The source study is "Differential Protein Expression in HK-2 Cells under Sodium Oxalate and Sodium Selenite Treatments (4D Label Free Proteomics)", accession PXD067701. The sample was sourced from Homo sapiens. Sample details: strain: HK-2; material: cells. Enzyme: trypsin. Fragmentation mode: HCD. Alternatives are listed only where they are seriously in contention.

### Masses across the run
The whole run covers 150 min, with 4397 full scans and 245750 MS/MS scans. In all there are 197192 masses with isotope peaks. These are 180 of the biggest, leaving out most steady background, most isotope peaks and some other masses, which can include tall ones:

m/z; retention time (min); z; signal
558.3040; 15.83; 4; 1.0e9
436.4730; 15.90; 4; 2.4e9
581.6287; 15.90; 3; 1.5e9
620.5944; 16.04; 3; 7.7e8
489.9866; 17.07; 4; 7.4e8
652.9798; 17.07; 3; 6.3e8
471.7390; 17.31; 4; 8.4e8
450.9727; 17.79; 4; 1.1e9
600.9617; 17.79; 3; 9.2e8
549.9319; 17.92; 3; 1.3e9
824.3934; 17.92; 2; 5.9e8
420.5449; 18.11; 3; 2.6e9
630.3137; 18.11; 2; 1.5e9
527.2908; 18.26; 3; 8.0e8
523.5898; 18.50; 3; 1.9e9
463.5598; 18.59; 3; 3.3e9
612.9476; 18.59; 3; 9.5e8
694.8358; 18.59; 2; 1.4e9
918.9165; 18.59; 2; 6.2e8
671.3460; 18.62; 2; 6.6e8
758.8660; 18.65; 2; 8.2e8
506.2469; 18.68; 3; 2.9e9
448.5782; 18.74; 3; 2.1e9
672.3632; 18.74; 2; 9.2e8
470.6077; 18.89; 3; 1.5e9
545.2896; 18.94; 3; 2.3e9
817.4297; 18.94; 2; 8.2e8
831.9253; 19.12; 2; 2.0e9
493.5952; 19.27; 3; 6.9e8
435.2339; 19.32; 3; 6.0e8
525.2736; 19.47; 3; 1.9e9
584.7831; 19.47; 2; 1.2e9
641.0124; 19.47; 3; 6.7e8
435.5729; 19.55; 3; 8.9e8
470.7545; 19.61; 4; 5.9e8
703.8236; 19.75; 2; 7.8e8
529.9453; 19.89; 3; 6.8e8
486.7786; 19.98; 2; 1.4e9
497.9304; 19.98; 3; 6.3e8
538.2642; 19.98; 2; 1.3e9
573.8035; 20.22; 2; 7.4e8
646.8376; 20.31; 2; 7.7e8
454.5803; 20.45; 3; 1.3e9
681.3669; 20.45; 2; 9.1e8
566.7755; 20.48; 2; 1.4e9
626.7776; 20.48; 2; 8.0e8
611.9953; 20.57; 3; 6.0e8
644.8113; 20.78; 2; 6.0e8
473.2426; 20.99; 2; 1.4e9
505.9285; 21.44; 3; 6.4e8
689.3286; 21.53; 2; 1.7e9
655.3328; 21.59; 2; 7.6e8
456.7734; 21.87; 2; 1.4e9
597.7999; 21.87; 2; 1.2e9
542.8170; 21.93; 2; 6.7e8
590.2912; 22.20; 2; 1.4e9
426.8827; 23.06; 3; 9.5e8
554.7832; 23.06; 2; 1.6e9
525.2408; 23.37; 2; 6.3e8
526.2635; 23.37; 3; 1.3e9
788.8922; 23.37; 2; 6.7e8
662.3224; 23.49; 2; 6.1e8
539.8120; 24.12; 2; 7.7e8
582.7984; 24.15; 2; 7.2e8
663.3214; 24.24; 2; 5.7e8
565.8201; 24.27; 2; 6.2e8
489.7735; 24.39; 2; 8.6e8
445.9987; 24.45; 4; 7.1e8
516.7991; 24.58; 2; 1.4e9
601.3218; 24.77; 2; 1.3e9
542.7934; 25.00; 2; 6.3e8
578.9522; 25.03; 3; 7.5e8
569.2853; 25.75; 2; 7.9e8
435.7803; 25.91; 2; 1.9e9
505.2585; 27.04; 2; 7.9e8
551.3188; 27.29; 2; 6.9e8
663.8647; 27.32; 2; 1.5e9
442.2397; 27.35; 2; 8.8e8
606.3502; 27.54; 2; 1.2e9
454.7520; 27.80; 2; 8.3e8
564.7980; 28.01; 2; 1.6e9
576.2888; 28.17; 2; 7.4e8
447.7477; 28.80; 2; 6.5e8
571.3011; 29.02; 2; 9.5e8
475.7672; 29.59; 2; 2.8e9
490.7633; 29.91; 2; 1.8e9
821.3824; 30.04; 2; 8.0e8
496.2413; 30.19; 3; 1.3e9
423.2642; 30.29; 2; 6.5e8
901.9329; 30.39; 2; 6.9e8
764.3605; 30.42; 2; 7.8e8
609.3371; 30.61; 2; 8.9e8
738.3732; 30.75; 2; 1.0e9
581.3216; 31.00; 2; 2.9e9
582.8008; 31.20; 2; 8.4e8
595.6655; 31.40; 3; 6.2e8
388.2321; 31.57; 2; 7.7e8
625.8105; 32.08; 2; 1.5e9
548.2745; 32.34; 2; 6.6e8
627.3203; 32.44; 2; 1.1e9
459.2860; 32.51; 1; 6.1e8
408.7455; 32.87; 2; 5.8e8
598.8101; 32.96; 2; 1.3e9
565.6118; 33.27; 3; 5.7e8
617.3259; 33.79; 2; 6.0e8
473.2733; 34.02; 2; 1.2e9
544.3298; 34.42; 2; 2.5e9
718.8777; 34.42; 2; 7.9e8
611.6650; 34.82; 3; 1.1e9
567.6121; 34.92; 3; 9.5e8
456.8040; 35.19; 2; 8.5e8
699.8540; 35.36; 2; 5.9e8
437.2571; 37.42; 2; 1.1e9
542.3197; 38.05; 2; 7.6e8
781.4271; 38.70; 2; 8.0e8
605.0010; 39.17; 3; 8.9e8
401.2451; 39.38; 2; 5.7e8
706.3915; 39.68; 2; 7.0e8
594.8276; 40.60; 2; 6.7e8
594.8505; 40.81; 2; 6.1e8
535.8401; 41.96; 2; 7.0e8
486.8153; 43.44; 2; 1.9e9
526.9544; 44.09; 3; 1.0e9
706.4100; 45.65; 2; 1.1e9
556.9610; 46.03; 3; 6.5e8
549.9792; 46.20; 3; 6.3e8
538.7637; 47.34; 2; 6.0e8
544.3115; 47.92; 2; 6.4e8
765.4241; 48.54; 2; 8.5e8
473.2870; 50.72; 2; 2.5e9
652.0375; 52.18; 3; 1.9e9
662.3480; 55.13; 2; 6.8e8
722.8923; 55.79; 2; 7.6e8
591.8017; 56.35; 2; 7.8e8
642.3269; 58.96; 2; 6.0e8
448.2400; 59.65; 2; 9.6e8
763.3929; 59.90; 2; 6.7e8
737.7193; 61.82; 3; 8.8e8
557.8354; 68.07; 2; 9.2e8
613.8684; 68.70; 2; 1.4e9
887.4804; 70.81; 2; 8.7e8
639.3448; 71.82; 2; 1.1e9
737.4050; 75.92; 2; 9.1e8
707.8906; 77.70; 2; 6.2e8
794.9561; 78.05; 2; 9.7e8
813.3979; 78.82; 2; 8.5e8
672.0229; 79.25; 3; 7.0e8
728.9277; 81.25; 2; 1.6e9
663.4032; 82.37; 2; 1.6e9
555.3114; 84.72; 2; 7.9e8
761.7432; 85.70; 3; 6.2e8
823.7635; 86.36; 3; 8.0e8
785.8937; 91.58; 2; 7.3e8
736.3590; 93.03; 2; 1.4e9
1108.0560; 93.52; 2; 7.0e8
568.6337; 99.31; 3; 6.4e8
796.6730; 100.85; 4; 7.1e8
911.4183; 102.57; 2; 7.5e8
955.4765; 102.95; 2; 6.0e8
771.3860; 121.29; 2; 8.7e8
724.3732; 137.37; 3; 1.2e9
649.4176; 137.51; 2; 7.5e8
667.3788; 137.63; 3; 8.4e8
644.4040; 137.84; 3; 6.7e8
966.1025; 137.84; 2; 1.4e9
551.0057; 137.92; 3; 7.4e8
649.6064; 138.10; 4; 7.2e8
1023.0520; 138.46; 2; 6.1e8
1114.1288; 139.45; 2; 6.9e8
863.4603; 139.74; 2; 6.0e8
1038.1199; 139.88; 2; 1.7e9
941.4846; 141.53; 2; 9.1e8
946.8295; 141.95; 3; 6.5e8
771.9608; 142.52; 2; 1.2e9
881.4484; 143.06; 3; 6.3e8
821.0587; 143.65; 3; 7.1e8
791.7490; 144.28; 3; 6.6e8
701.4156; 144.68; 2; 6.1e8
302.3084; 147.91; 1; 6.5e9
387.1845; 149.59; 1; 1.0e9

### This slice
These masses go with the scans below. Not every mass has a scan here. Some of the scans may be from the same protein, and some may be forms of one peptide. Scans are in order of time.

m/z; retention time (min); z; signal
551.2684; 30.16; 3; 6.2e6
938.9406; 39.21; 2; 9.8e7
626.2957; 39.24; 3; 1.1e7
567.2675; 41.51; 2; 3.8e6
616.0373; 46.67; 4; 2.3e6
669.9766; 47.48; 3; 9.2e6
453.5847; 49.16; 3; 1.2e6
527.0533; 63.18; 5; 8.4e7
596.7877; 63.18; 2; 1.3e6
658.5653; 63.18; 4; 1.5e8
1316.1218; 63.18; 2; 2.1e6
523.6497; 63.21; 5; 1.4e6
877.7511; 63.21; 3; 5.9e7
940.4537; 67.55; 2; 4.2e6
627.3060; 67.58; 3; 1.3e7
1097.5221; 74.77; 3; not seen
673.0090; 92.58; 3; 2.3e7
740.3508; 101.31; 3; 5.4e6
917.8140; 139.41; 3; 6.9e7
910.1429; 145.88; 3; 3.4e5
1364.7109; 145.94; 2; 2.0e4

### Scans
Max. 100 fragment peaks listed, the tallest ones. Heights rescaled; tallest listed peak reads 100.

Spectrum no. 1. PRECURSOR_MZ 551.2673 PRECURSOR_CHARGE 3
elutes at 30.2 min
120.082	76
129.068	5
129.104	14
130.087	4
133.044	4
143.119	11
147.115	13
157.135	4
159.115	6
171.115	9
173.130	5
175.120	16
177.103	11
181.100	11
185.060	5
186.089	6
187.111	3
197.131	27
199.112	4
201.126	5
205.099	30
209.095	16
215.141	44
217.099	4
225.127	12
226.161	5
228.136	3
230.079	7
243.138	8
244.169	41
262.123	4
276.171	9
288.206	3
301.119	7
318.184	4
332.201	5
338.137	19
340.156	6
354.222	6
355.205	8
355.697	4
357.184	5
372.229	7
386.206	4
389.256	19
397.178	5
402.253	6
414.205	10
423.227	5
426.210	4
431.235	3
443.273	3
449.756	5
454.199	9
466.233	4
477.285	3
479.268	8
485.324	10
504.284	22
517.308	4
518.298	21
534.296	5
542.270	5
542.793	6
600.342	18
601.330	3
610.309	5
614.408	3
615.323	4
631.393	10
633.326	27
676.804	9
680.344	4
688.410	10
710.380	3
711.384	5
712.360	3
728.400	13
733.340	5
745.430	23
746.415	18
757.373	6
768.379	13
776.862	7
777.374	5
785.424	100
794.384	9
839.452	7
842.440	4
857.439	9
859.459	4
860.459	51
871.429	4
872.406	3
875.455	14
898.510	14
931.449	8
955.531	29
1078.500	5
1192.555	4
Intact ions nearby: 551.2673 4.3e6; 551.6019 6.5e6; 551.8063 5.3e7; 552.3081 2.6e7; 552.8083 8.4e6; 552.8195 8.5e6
ID: VSLC[Carbamidomethyl]NFHNYDNLR
Confidence in the match: fairly high, 90%
Interpreted peaks:
- 120.082: immonium F
- 133.044: immonium C(cam)
- 159.115: a2
- 175.120: y1
- 187.111: b2
- 288.206: y2
- 402.253: y3
- 466.233: y7++
- 676.804: y10++
- 680.344: y5
- 733.340: y11++
- 776.862: y12++
- 777.374: y6-NH3
- 794.384: y6
- 931.449: y7
- 1078.500: y8
- 1192.555: y9

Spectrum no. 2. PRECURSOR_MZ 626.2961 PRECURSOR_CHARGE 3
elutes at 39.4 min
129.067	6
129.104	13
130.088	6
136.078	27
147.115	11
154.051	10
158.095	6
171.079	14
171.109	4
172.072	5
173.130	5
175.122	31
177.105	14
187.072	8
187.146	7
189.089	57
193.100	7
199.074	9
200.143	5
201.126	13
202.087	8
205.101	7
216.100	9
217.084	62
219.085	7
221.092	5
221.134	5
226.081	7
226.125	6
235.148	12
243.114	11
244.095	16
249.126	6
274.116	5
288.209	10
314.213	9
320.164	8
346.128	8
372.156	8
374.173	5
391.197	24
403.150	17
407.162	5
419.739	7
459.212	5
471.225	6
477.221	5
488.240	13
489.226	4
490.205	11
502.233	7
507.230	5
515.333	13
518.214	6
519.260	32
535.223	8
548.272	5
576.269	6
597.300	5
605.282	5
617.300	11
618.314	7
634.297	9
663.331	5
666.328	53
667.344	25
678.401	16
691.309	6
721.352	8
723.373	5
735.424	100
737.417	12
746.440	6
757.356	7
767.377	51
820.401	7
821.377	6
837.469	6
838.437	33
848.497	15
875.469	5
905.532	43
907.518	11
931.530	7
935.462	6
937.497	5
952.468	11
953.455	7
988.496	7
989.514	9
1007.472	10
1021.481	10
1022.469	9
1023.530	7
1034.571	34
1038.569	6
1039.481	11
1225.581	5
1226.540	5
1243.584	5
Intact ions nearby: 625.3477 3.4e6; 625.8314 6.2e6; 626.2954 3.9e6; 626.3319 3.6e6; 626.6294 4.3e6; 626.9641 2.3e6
ID: AGNEYVGFSNATFQSER
Confidence in the match: high, 99%
Interpreted peaks:
- 129.067: b2
- 136.078: immonium Y
- 158.095: y1-NH3
- 175.122: y1
- 226.081: b3-NH3
- 243.114: b3
- 320.164: YVG internal
- 372.156: b4
- 374.173: y3-NH3
- 391.197: y3
- 407.162: NEY internal
- 502.233: y4-NH3
- 519.260: y4
- 535.223: b5
- 634.297: b6
- 666.328: y5
- 691.309: b7
- 767.377: y6
- 820.401: y7-H2O
- 821.377: y7-NH3
- 952.468: y8
- 1021.481: y9-H2O
- 1022.469: y9-NH3
- 1039.481: y9
- 1225.581: y11-H2O
- 1226.540: y11-NH3
- 1243.584: y11

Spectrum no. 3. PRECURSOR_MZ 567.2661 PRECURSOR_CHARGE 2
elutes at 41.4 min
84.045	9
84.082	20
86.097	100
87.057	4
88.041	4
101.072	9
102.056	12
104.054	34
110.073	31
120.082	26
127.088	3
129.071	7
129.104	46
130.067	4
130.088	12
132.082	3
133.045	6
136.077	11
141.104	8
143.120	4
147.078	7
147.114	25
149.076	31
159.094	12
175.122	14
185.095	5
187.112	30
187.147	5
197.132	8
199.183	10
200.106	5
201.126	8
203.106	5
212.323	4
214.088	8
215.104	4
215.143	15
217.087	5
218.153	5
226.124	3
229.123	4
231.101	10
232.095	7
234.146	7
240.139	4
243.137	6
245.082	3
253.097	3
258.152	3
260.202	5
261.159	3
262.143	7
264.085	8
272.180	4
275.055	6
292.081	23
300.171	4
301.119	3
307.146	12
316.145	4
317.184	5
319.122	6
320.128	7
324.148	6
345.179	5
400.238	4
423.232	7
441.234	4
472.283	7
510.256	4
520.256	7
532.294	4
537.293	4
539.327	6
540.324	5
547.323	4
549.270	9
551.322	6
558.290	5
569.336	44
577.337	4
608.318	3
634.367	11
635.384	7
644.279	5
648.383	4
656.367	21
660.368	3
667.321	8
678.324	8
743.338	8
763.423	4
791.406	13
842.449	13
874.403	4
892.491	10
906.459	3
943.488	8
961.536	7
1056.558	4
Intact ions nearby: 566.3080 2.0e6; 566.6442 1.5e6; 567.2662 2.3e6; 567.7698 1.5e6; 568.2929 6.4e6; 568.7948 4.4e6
ID: MC[Carbamidomethyl]WSPPLDK
Confidence in the match: high, 99%
Interpreted peaks:
- 84.082: immonium K-NH3
- 86.097: immonium L/I
- 88.041: immonium D
- 104.054: immonium M
- 129.104: y1-H2O
- 130.088: y1-NH3
- 133.045: immonium C(cam)
- 147.114: y1
- 159.094: immonium W
- 262.143: y2
- 264.085: a2
- 292.081: b2
- 472.283: y4
- 551.322: y5-H2O
- 569.336: y5
- 656.367: y6
- 842.449: y7

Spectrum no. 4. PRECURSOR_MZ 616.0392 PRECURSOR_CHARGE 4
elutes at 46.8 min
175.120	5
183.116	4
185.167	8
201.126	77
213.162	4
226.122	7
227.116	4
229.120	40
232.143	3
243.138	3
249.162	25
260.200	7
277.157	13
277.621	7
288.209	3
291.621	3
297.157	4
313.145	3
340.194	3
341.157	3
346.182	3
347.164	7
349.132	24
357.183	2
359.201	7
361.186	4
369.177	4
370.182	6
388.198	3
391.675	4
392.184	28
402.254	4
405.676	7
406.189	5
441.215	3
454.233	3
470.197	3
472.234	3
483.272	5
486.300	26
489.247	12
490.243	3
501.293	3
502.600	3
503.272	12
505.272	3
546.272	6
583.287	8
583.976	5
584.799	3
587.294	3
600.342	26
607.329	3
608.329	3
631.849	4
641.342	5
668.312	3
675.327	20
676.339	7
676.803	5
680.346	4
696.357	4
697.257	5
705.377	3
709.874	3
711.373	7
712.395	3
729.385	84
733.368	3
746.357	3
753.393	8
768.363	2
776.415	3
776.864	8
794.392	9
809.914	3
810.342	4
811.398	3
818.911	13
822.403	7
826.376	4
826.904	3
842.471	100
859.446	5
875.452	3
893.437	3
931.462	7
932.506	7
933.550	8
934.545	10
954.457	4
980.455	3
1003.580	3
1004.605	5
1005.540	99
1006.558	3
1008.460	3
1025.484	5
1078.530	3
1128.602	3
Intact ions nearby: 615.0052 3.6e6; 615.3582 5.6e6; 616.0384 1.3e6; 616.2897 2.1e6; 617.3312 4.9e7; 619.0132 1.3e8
Compared with scan 1, this peptide measures about 809.35 Da heavier. The peaks in common include scan 1's y1, y2, y3, y5, y6, y7, y10++ and y12++.
ID: HFC[Carbamidomethyl]HDLVSLC[Carbamidomethyl]NFHNYDNLR
Confidence in the match: fairly high, 85%
Interpreted peaks:
- 175.120: y1
- 288.209: y2
- 291.621: b4++
- 349.132: b5++
- 402.254: y3
- 405.676: b6++
- 546.272: b9-H2O++
- 676.803: y10++
- 680.346: y5
- 697.257: b5
- 776.864: y12++
- 794.392: y6
- 810.342: b6
- 931.462: y7
- 1078.530: y8

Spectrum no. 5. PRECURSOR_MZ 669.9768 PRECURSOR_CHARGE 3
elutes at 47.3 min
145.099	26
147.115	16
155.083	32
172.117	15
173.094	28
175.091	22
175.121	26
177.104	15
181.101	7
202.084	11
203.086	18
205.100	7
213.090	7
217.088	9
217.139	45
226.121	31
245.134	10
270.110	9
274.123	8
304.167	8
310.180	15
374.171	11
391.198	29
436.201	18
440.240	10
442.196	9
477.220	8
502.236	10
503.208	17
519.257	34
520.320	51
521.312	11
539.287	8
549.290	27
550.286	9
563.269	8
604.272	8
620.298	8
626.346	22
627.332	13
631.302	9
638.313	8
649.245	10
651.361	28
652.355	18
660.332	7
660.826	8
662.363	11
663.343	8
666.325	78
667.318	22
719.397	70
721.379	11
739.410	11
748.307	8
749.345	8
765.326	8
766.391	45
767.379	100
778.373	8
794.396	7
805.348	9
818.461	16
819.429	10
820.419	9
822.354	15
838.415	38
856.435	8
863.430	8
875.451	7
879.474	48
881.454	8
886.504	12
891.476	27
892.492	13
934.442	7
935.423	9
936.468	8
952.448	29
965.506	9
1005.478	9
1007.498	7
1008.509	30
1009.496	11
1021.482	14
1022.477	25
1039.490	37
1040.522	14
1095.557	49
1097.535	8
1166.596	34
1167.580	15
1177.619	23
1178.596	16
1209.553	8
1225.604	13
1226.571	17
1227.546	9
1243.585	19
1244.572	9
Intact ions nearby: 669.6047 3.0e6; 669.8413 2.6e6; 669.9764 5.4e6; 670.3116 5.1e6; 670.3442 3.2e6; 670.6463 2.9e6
Compared with scan 2, the neutral mass is about 131.04 Da heavier. Shared peaks include that scan's y1, y3, y4, y5, y6, y8, y9 and y11. Moved by the same mass: that scan's b6 to 765.326 (b7 here), b7 to 822.354 (b8 here).
ID: MAGNEYVGFSNATFQSER
Confidence in the match: high, 99%
Interpreted peaks:
- 175.091: a2
- 175.121: y1
- 203.086: b2
- 304.167: y2
- 374.171: y3-NH3
- 391.198: y3
- 502.236: y4-NH3
- 519.257: y4
- 666.325: y5
- 748.307: b7-NH3
- 765.326: b7
- 767.379: y6
- 822.354: b8
- 838.415: y7
- 934.442: y8-H2O
- 935.423: y8-NH3
- 952.448: y8
- 1021.482: y9-H2O
- 1022.477: y9-NH3
- 1039.490: y9
- 1226.571: y11-NH3
- 1243.585: y11
Likely also present: LKEDTEFQEFLSVHQR/3 at m/z 669.35, with y3 440.240, y5 626.346, b7 863.430, y7 886.504

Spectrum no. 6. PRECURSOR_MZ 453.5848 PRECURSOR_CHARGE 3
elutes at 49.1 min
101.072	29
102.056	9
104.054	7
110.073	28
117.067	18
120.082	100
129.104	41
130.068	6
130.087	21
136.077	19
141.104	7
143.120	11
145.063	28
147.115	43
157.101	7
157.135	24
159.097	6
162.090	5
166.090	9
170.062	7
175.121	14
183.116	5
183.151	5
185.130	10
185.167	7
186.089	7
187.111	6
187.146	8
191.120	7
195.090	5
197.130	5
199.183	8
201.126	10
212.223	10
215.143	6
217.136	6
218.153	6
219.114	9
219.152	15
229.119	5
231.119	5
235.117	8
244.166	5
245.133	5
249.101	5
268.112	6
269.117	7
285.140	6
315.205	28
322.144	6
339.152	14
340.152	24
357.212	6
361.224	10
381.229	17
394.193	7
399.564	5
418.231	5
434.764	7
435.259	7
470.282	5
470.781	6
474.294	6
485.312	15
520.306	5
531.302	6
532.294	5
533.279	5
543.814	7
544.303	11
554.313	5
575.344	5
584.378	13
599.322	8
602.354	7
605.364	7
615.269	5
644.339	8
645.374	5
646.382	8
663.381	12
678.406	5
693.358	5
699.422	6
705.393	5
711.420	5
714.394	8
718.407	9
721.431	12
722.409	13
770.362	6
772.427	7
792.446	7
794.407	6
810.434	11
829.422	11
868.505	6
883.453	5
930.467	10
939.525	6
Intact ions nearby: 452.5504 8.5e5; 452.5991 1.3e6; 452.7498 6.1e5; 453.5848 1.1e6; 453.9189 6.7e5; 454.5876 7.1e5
ID: SGQFAFHVGLPAK
Confidence in the match: high, 99%
Interpreted peaks:
- 101.072: immonium Q
- 110.073: immonium H
- 117.067: a2
- 120.082: immonium F
- 129.104: y1-H2O
- 130.087: y1-NH3
- 145.063: b2
- 147.115: y1
- 201.126: y2-NH3
- 218.153: y2
- 315.205: y3
- 361.224: y7++
- 434.764: y8++
- 470.282: y9++
- 470.781: y9++ isotope
- 485.312: y5
- 543.814: y10++
- 584.378: y6
- 599.322: y11-NH3++
- 721.431: y7
- 868.505: y8
- 939.525: y9

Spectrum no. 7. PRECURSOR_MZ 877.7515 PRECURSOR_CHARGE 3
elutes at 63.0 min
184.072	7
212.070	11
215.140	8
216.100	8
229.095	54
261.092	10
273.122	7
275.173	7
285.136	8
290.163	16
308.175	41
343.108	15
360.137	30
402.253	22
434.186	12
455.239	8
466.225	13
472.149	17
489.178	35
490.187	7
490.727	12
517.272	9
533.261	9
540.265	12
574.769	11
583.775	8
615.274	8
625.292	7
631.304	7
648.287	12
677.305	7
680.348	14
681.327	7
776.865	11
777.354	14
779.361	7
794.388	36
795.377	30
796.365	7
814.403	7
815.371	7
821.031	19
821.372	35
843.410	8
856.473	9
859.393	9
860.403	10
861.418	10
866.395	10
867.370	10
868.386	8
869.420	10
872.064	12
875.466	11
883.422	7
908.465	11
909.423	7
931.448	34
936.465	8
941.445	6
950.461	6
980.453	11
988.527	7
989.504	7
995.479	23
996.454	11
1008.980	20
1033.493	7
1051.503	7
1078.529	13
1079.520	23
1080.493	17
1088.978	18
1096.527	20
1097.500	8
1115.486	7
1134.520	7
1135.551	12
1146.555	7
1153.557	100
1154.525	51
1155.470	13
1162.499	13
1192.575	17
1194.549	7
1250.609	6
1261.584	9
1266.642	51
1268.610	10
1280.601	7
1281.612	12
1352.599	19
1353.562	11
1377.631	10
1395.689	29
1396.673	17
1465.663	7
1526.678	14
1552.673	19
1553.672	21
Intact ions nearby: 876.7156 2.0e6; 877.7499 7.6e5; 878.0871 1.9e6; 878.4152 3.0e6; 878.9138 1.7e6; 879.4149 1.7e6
Compared with scan 4, this peptide measures about 170.10 Da heavier. Shared peaks include scan 4's y3, y5, y6, y7, y8 and y12++. Moved by the same mass, divided by the ion's charge: scan 4's b5 to 867.370 (b7 here), b5++ to 434.186 (b7++ here), b6 to 980.453 (b8 here), b6++ to 490.727 (b8++ here).
ID: GIHFC[Carbamidomethyl]HDLVSLC[Carbamidomethyl]NFHNYDNLR
Confidence in the match: high, 99%
Interpreted peaks:
- 290.163: b3-H2O
- 308.175: b3
- 402.253: y3
- 434.186: b7++
- 455.239: b4
- 466.225: y7++
- 490.727: b8++
- 517.272: y4
- 540.265: b9++
- 574.769: b10-H2O++
- 583.775: b10++
- 615.274: b5
- 631.304: b11-H2O++
- 680.348: y5
- 776.865: y12++
- 777.354: b13++
- 794.388: y6
- 867.370: b7
- 872.064: prec-NH3+++
- 931.448: y7
- 980.453: b8
- 1008.980: y16++
- 1078.529: y8
- 1079.520: b9
- 1080.493: y17-NH3++
- 1088.978: y17++
- 1115.486: b18++
- 1162.499: y18++
- 1192.575: y9
- 1352.599: y10
- 1465.663: y11
- 1552.673: y12
- 1553.672: b13

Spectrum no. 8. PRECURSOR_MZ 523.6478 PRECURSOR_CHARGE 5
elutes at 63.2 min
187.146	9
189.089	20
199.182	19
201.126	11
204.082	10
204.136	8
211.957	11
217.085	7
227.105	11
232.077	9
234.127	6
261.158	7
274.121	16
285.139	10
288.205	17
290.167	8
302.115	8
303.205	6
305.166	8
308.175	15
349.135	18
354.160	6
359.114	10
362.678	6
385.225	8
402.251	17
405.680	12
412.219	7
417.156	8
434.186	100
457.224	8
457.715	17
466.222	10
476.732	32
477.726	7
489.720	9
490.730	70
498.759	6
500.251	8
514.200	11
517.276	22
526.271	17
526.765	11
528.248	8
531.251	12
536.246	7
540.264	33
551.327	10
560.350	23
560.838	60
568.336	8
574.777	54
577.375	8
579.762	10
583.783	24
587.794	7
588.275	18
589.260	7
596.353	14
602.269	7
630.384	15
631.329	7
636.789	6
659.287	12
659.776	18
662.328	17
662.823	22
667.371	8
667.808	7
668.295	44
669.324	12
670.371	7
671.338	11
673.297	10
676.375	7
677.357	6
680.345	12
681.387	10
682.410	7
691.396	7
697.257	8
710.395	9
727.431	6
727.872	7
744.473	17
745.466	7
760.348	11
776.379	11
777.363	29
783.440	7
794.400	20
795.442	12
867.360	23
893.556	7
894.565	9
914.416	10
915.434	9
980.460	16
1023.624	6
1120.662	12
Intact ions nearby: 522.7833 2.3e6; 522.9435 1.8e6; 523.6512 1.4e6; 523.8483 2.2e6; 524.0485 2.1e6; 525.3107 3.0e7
Against scan 7, the neutral mass is about 17.03 Da lighter. Recurring here: scan 7's b7++, b8, b8++, b9++, b10++, y3, y4 and y5. Shifted by that mass, divided by the ion's charge: that scan's y6 to 777.363, y7 to 914.416, y7++ to 457.715.
ID: GIHFC[Carbamidomethyl]HDLVSLC[Carbamidomethyl]NFHN[Ammonia-loss]YDNLR
Confidence in the match: medium, 70%
Interpreted peaks:
- 288.205: y2
- 290.167: b3-H2O
- 308.175: b3
- 385.225: y3-NH3
- 402.251: y3
- 434.186: b7++
- 457.715: y7++
- 490.730: b8++
- 500.251: y4-NH3
- 517.276: y4
- 531.251: y8++
- 540.264: b9++
- 574.777: b10-H2O++
- 579.762: y9-NH3++
- 583.783: b10++
- 588.275: y9++
- 631.329: b11-H2O++
- 659.287: y10-H2O++
- 659.776: y10-NH3++
- 662.328: y5-H2O
- 668.295: y10++
- 680.345: y5
- 760.348: y6-NH3
- 777.363: y6
- 867.360: b7
- 914.416: y7
- 980.460: b8

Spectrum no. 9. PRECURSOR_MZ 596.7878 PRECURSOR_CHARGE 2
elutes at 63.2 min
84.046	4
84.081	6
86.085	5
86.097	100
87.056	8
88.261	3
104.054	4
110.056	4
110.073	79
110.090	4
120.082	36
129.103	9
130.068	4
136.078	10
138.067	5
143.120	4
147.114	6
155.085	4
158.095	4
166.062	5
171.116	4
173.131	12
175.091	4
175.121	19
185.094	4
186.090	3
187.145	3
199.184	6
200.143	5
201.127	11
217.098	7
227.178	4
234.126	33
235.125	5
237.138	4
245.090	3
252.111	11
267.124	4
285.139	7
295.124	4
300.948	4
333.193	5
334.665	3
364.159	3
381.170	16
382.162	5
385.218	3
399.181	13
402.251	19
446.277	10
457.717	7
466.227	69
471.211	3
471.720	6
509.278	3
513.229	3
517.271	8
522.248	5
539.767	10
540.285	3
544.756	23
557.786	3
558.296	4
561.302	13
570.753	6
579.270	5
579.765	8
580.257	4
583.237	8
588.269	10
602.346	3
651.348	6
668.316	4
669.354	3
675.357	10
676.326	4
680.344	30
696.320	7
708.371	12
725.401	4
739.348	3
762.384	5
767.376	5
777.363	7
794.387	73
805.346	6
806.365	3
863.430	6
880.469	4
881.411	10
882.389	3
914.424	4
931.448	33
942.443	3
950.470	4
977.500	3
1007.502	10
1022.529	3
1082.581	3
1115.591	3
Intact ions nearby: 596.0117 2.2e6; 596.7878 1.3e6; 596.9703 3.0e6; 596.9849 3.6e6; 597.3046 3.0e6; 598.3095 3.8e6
Against scan 1, this peptide measures about 459.22 Da lighter. Recurring here: scan 1's y1, y3, y5, y6, y7 and y7++.
ID: NFHNYDNLR
Confidence in the match: high, 99%
Interpreted peaks:
- 86.097: immonium L/I
- 87.056: a1
- 110.073: immonium H
- 120.082: immonium F
- 136.078: immonium Y
- 158.095: y1-NH3
- 175.121: y1
- 234.126: a2
- 252.111: HN internal
- 285.139: FH internal
- 381.170: b3-H2O
- 399.181: b3
- 402.251: y3
- 457.717: y7-NH3++
- 466.227: y7++
- 513.229: b4
- 539.767: y8++
- 588.269: prec-NH3++
- 680.344: y5
- 777.363: y6-NH3
- 794.387: y6
- 914.424: y7-NH3
- 931.448: y7

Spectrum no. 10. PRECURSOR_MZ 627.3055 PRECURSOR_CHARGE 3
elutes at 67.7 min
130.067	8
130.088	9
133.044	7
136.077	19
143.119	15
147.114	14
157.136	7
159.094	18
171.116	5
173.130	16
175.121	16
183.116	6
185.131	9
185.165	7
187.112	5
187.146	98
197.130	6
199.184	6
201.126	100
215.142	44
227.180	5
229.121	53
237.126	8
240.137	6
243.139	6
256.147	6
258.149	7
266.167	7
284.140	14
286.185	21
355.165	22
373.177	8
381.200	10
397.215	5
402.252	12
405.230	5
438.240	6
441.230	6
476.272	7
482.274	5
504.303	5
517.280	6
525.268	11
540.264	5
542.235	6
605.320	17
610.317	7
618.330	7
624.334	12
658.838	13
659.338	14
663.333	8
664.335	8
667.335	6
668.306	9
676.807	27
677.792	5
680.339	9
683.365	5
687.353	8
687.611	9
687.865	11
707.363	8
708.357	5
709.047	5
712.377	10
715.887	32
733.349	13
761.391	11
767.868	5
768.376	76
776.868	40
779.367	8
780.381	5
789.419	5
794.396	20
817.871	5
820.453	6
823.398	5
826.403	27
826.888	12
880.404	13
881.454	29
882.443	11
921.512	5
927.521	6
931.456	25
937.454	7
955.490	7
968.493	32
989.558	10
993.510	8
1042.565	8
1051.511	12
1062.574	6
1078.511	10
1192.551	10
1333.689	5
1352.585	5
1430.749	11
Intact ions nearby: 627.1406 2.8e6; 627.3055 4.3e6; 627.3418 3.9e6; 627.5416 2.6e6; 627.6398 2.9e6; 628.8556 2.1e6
Relative to scan 1, this peptide measures about 228.11 Da heavier. Recurring here: scan 1's y5, y6, y7, y8, y9, y10++, y11++ and y12++.
ID: DLVSLC[Carbamidomethyl]NFHNYDNLR
Confidence in the match: high, 99%
Interpreted peaks:
- 133.044: immonium C(cam)
- 136.077: immonium Y
- 175.121: y1
- 201.126: a2
- 229.121: b2
- 397.215: b4-H2O
- 402.252: y3
- 517.280: y4
- 676.807: y10++
- 680.339: y5
- 733.349: y11++
- 767.868: y12-H2O++
- 776.868: y12++
- 794.396: y6
- 817.871: y13-NH3++
- 826.403: y13++
- 931.456: y7
- 1078.511: y8
- 1192.551: y9
- 1352.585: y10

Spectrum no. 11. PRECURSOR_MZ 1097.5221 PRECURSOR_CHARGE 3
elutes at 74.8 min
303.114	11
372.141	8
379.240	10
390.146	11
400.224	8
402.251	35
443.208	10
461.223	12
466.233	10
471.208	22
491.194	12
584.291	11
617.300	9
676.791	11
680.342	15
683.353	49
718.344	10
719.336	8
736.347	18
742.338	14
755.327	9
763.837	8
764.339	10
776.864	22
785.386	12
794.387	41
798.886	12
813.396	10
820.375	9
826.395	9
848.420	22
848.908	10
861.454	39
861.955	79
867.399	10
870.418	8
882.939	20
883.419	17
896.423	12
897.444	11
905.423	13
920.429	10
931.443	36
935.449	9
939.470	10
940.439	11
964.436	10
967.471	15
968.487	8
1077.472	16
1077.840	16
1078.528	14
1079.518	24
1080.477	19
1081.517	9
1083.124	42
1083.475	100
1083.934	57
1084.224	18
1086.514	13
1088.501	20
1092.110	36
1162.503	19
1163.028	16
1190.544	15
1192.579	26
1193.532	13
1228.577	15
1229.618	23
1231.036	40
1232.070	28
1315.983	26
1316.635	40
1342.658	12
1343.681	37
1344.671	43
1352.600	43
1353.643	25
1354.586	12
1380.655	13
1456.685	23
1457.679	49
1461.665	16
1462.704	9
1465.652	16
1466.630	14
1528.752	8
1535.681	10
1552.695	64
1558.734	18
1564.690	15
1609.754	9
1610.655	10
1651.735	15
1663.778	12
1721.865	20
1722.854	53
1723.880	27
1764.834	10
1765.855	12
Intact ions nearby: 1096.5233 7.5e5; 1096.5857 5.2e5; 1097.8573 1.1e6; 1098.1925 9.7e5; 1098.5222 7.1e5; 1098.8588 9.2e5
Compared with scan 7, the neutral mass is about 659.31 Da heavier. Shared peaks include scan 7's y5, y6, y7, y10, y11, y12, y12++ and y18++. Shifted by that mass, divided by the ion's charge: that scan's b3 to 967.471 (b9 here), b7++ to 763.837 (b13++ here), b8++ to 820.375 (b14++ here).
ID: MGNSVK[Carbamyl]GIHFC[Carbamidomethyl]HDLVSLC[Carbamidomethyl]NFHNYDNLR
Confidence in the match: fairly high, 85%
Interpreted peaks:
- 303.114: b3
- 372.141: b4-H2O
- 390.146: b4
- 402.251: y3
- 471.208: b5-H2O
- 676.791: y10++
- 680.342: y5
- 755.327: b13-NH3++
- 763.837: b13++
- 764.339: b13++ isotope
- 776.864: y12++
- 794.387: y6
- 813.396: b8-NH3
- 820.375: b14++
- 826.395: y13++
- 882.939: y14++
- 931.443: y7
- 940.439: y15++
- 967.471: b9
- 1080.477: y17-NH3++
- 1162.503: y18++
- 1231.036: y19++
- 1352.600: y10
- 1465.652: y11
- 1535.681: y12-NH3
- 1552.695: y12
- 1651.735: y13
- 1764.834: y14

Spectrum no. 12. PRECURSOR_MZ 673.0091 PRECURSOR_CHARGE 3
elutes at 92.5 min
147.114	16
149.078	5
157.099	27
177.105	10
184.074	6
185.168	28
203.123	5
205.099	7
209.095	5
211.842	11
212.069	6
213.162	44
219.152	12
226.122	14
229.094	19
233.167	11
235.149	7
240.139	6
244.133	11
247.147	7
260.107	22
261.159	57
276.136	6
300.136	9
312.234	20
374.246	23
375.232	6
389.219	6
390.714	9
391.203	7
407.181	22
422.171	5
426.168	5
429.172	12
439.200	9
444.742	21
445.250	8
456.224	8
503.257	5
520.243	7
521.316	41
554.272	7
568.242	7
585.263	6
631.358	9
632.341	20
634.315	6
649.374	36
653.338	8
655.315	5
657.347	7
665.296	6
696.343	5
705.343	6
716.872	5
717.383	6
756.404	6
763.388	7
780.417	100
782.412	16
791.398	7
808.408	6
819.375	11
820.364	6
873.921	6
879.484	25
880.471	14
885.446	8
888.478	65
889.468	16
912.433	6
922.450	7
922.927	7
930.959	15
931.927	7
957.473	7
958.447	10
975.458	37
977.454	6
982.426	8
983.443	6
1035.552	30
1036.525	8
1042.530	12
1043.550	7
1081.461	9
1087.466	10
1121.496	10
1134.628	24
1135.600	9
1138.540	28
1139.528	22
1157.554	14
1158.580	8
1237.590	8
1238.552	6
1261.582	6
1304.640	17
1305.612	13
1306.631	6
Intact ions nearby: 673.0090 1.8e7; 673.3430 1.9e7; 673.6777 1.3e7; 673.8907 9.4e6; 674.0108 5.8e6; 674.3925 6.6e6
ID: GVNNAEKFDYVMQFLNK
Confidence in the match: high, 99%
Interpreted peaks:
- 147.114: y1
- 157.099: b2
- 244.133: y2-NH3
- 261.159: y2
- 374.246: y3
- 389.219: QFL internal
- 390.714: y6++
- 391.203: KFD internal
- 407.181: MQF internal
- 426.168: FDY internal
- 439.200: b5-NH3
- 456.224: b5
- 520.243: EKFD internal
- 521.316: y4
- 568.242: b6-NH3
- 585.263: b6
- 632.341: y5-NH3
- 649.374: y5
- 696.343: b7-NH3
- 716.872: y11++
- 763.388: y6-NH3
- 780.417: y6
- 808.408: y13-NH3++
- 873.921: y14++
- 879.484: y7
- 922.450: y15-NH3++
- 930.959: y15++
- 958.447: b9-NH3
- 975.458: b9
- 1042.530: y8
- 1121.496: b10-NH3
- 1138.540: b10
- 1157.554: y9
- 1237.590: b11
- 1304.640: y10

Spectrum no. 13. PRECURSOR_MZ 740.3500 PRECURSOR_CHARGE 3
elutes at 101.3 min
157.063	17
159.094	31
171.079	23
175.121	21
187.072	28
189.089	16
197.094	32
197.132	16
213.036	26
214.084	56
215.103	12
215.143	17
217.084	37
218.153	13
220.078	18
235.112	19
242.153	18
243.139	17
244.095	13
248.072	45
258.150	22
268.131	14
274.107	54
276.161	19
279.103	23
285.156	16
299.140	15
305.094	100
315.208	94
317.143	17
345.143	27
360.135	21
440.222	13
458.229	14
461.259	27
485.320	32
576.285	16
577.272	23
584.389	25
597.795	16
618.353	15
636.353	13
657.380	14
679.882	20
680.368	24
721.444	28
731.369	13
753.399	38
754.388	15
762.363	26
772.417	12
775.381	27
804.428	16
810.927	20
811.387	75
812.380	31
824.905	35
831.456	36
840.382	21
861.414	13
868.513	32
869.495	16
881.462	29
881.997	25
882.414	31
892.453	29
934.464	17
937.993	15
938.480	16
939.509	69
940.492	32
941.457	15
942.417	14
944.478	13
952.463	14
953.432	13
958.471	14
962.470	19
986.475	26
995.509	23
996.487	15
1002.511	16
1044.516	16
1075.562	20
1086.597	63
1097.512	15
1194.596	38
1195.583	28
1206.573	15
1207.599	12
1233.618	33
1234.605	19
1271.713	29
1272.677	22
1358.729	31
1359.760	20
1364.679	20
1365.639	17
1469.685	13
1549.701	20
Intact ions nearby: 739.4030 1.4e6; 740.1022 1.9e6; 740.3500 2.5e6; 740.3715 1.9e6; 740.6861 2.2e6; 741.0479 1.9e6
Relative to scan 6, the neutral mass is about 860.30 Da heavier. The peaks in common include scan 6's y2, y3, y5, y6, y7 and y8.
ID: SC[Carbamidomethyl]GMYDFSGQFAFHVGLPAK
Confidence in the match: high, 99%
Interpreted peaks:
- 218.153: y2
- 220.078: a2
- 248.072: b2
- 305.094: b3
- 315.208: y3
- 485.320: y5
- 584.389: y6
- 636.353: y12++
- 679.882: y13++
- 721.444: y7
- 753.399: y14++
- 810.927: y15++
- 868.513: y8
- 892.453: y16++
- 986.475: y18++
- 1086.597: y10
- 1271.713: y12
- 1358.729: y13

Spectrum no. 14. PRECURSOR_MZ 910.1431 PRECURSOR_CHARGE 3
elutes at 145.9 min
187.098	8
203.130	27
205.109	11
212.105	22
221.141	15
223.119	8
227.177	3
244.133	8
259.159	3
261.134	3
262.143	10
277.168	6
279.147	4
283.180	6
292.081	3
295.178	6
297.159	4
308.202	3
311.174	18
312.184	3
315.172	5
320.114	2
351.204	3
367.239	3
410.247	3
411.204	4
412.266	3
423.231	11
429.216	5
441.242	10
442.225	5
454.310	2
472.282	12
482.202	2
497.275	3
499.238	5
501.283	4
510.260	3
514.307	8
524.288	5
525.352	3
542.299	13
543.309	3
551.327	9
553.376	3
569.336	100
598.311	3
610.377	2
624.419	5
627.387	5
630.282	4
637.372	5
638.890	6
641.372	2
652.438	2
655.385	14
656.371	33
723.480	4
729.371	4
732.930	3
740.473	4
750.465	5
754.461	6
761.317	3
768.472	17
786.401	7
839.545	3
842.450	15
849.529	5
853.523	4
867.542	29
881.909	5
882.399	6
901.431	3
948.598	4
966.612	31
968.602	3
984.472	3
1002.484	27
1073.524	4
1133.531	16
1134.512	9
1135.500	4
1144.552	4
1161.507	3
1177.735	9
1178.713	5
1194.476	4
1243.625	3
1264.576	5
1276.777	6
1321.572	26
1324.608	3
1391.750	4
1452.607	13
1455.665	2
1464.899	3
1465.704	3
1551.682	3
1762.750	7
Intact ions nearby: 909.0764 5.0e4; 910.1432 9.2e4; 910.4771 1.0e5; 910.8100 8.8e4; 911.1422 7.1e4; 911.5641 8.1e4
Relative to scan 3, this peptide measures about 1594.89 Da heavier. The peaks in common include scan 3's y2, y4, y5, y6 and y7.
ID: SGVAGGILLVVPNVMGMMC[Carbamidomethyl]WSPPLDK
Confidence in the match: high, 99%
Interpreted peaks:
- 212.105: PN internal
- 227.177: IL internal
- 244.133: b3
- 262.143: y2
- 292.081: MC[Carbamidomethyl] internal
- 297.159: b4-H2O
- 308.202: PPL internal
- 311.174: VPN internal
- 315.172: b4
- 320.114: MGM internal
- 410.247: VVPN internal
- 411.204: b6-H2O
- 423.231: PPLD internal
- 429.216: b6
- 472.282: y4
- 499.238: PNVMG internal
- 514.307: a7
- 524.288: b7-H2O
- 542.299: b7
- 551.327: y5-H2O
- 569.336: y5
- 627.387: a8
- 630.282: PNVMGM internal
- 637.372: b8-H2O
- 655.385: b8
- 656.371: y6
- 740.473: a9
- 750.465: b9-H2O
- 768.472: b9
- 839.545: a10
- 842.450: y7
- 849.529: b10-H2O
- 867.542: b10
- 881.909: y15++
- 948.598: b11-H2O
- 966.612: b11
- 984.472: y8-H2O
- 1002.484: y8
- 1133.531: y9
- 1264.576: y10
- 1276.777: b14

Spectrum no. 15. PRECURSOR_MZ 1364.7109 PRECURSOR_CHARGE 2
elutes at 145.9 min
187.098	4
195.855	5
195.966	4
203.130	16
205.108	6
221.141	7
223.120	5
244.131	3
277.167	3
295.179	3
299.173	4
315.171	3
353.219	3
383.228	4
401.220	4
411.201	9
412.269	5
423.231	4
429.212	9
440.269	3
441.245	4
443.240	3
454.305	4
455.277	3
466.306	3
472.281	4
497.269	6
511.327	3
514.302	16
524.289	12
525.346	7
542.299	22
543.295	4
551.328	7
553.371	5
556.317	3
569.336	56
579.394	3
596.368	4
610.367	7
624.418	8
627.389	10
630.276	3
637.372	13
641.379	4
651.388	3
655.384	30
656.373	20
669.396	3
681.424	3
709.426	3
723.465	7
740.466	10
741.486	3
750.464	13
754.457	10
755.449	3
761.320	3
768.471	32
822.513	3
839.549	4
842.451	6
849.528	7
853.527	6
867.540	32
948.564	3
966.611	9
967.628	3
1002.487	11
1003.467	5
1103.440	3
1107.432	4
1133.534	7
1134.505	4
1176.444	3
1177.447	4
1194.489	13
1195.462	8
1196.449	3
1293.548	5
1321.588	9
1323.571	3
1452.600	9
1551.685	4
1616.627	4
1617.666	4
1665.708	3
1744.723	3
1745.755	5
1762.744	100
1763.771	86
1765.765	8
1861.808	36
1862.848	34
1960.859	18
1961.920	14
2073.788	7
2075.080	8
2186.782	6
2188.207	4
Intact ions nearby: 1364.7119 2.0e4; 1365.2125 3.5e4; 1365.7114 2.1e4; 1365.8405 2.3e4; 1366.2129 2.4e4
The same neutral mass as scan 14, at another charge and at about the same time. The peaks in common include that scan's b10, b11, y4, y5, y6, y7, y8 and y9.
ID: SGVAGGILLVVPNVMGMMC[Carbamidomethyl]WSPPLDK
Confidence in the match: high, 99%
Interpreted peaks:
- 244.131: b3
- 299.173: AGGI internal
- 315.171: b4
- 401.220: a6
- 411.201: b6-H2O
- 423.231: PPLD internal
- 429.212: b6
- 472.281: y4
- 514.302: a7
- 524.289: b7-H2O
- 542.299: b7
- 551.328: y5-H2O
- 569.336: y5
- 627.389: a8
- 637.372: b8-H2O
- 655.384: b8
- 656.373: y6
- 750.464: b9-H2O
- 768.471: b9
- 839.549: a10
- 842.451: y7
- 849.528: b10-H2O
- 867.540: b10
- 966.611: b11
- 1002.487: y8
- 1133.534: y9
- 1321.588: y11
- 1551.685: y13
- 1745.755: y15-NH3

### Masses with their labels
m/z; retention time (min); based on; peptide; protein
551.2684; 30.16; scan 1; VSLC[Carbamidomethyl]NFHNYDNLR; GLS
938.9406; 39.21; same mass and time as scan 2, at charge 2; AGNEYVGFSNATFQSER; GLS
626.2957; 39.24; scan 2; AGNEYVGFSNATFQSER; GLS
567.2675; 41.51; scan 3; MC[Carbamidomethyl]WSPPLDK; GLS
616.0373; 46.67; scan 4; HFC[Carbamidomethyl]HDLVSLC[Carbamidomethyl]NFHNYDNLR; GLS
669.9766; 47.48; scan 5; MAGNEYVGFSNATFQSER; GLS
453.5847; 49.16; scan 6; SGQFAFHVGLPAK; GLS (or a close relative)
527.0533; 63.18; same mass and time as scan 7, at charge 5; GIHFC[Carbamidomethyl]HDLVSLC[Carbamidomethyl]NFHNYDNLR; GLS
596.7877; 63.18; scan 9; NFHNYDNLR; GLS (or a close relative)
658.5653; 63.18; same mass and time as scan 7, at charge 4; GIHFC[Carbamidomethyl]HDLVSLC[Carbamidomethyl]NFHNYDNLR; GLS
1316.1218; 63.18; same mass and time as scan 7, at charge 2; GIHFC[Carbamidomethyl]HDLVSLC[Carbamidomethyl]NFHNYDNLR; GLS
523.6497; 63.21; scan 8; GIHFC[Carbamidomethyl]HDLVSLC[Carbamidomethyl]NFHN[Ammonia-loss]YDNLR (uncertain); GLS, if the peptide is right
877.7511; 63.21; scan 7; GIHFC[Carbamidomethyl]HDLVSLC[Carbamidomethyl]NFHNYDNLR; GLS
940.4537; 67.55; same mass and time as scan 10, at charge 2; DLVSLC[Carbamidomethyl]NFHNYDNLR; GLS
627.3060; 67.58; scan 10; DLVSLC[Carbamidomethyl]NFHNYDNLR; GLS
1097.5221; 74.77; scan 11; MGNSVK[Carbamyl]GIHFC[Carbamidomethyl]HDLVSLC[Carbamidomethyl]NFHNYDNLR; GLS
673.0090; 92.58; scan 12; GVNNAEKFDYVMQFLNK; GLS
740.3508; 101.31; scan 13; SC[Carbamidomethyl]GMYDFSGQFAFHVGLPAK; GLS (or a close relative)
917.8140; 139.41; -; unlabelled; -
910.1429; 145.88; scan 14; SGVAGGILLVVPNVMGMMC[Carbamidomethyl]WSPPLDK; GLS
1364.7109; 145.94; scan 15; SGVAGGILLVVPNVMGMMC[Carbamidomethyl]WSPPLDK; GLS

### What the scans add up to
- Scans 1, 2, 3, 4, 5, 6, 7, 9, 10, 11, 12, 13, 14 and 15: 13 peptides of Glutaminase kidney isoform, mitochondrial (GLS, O94925). These scans cover residues 348-382 and 462-534 of its 669 residues. 3 of the peptides could also come from a close relative. Scan 8 may belong here too.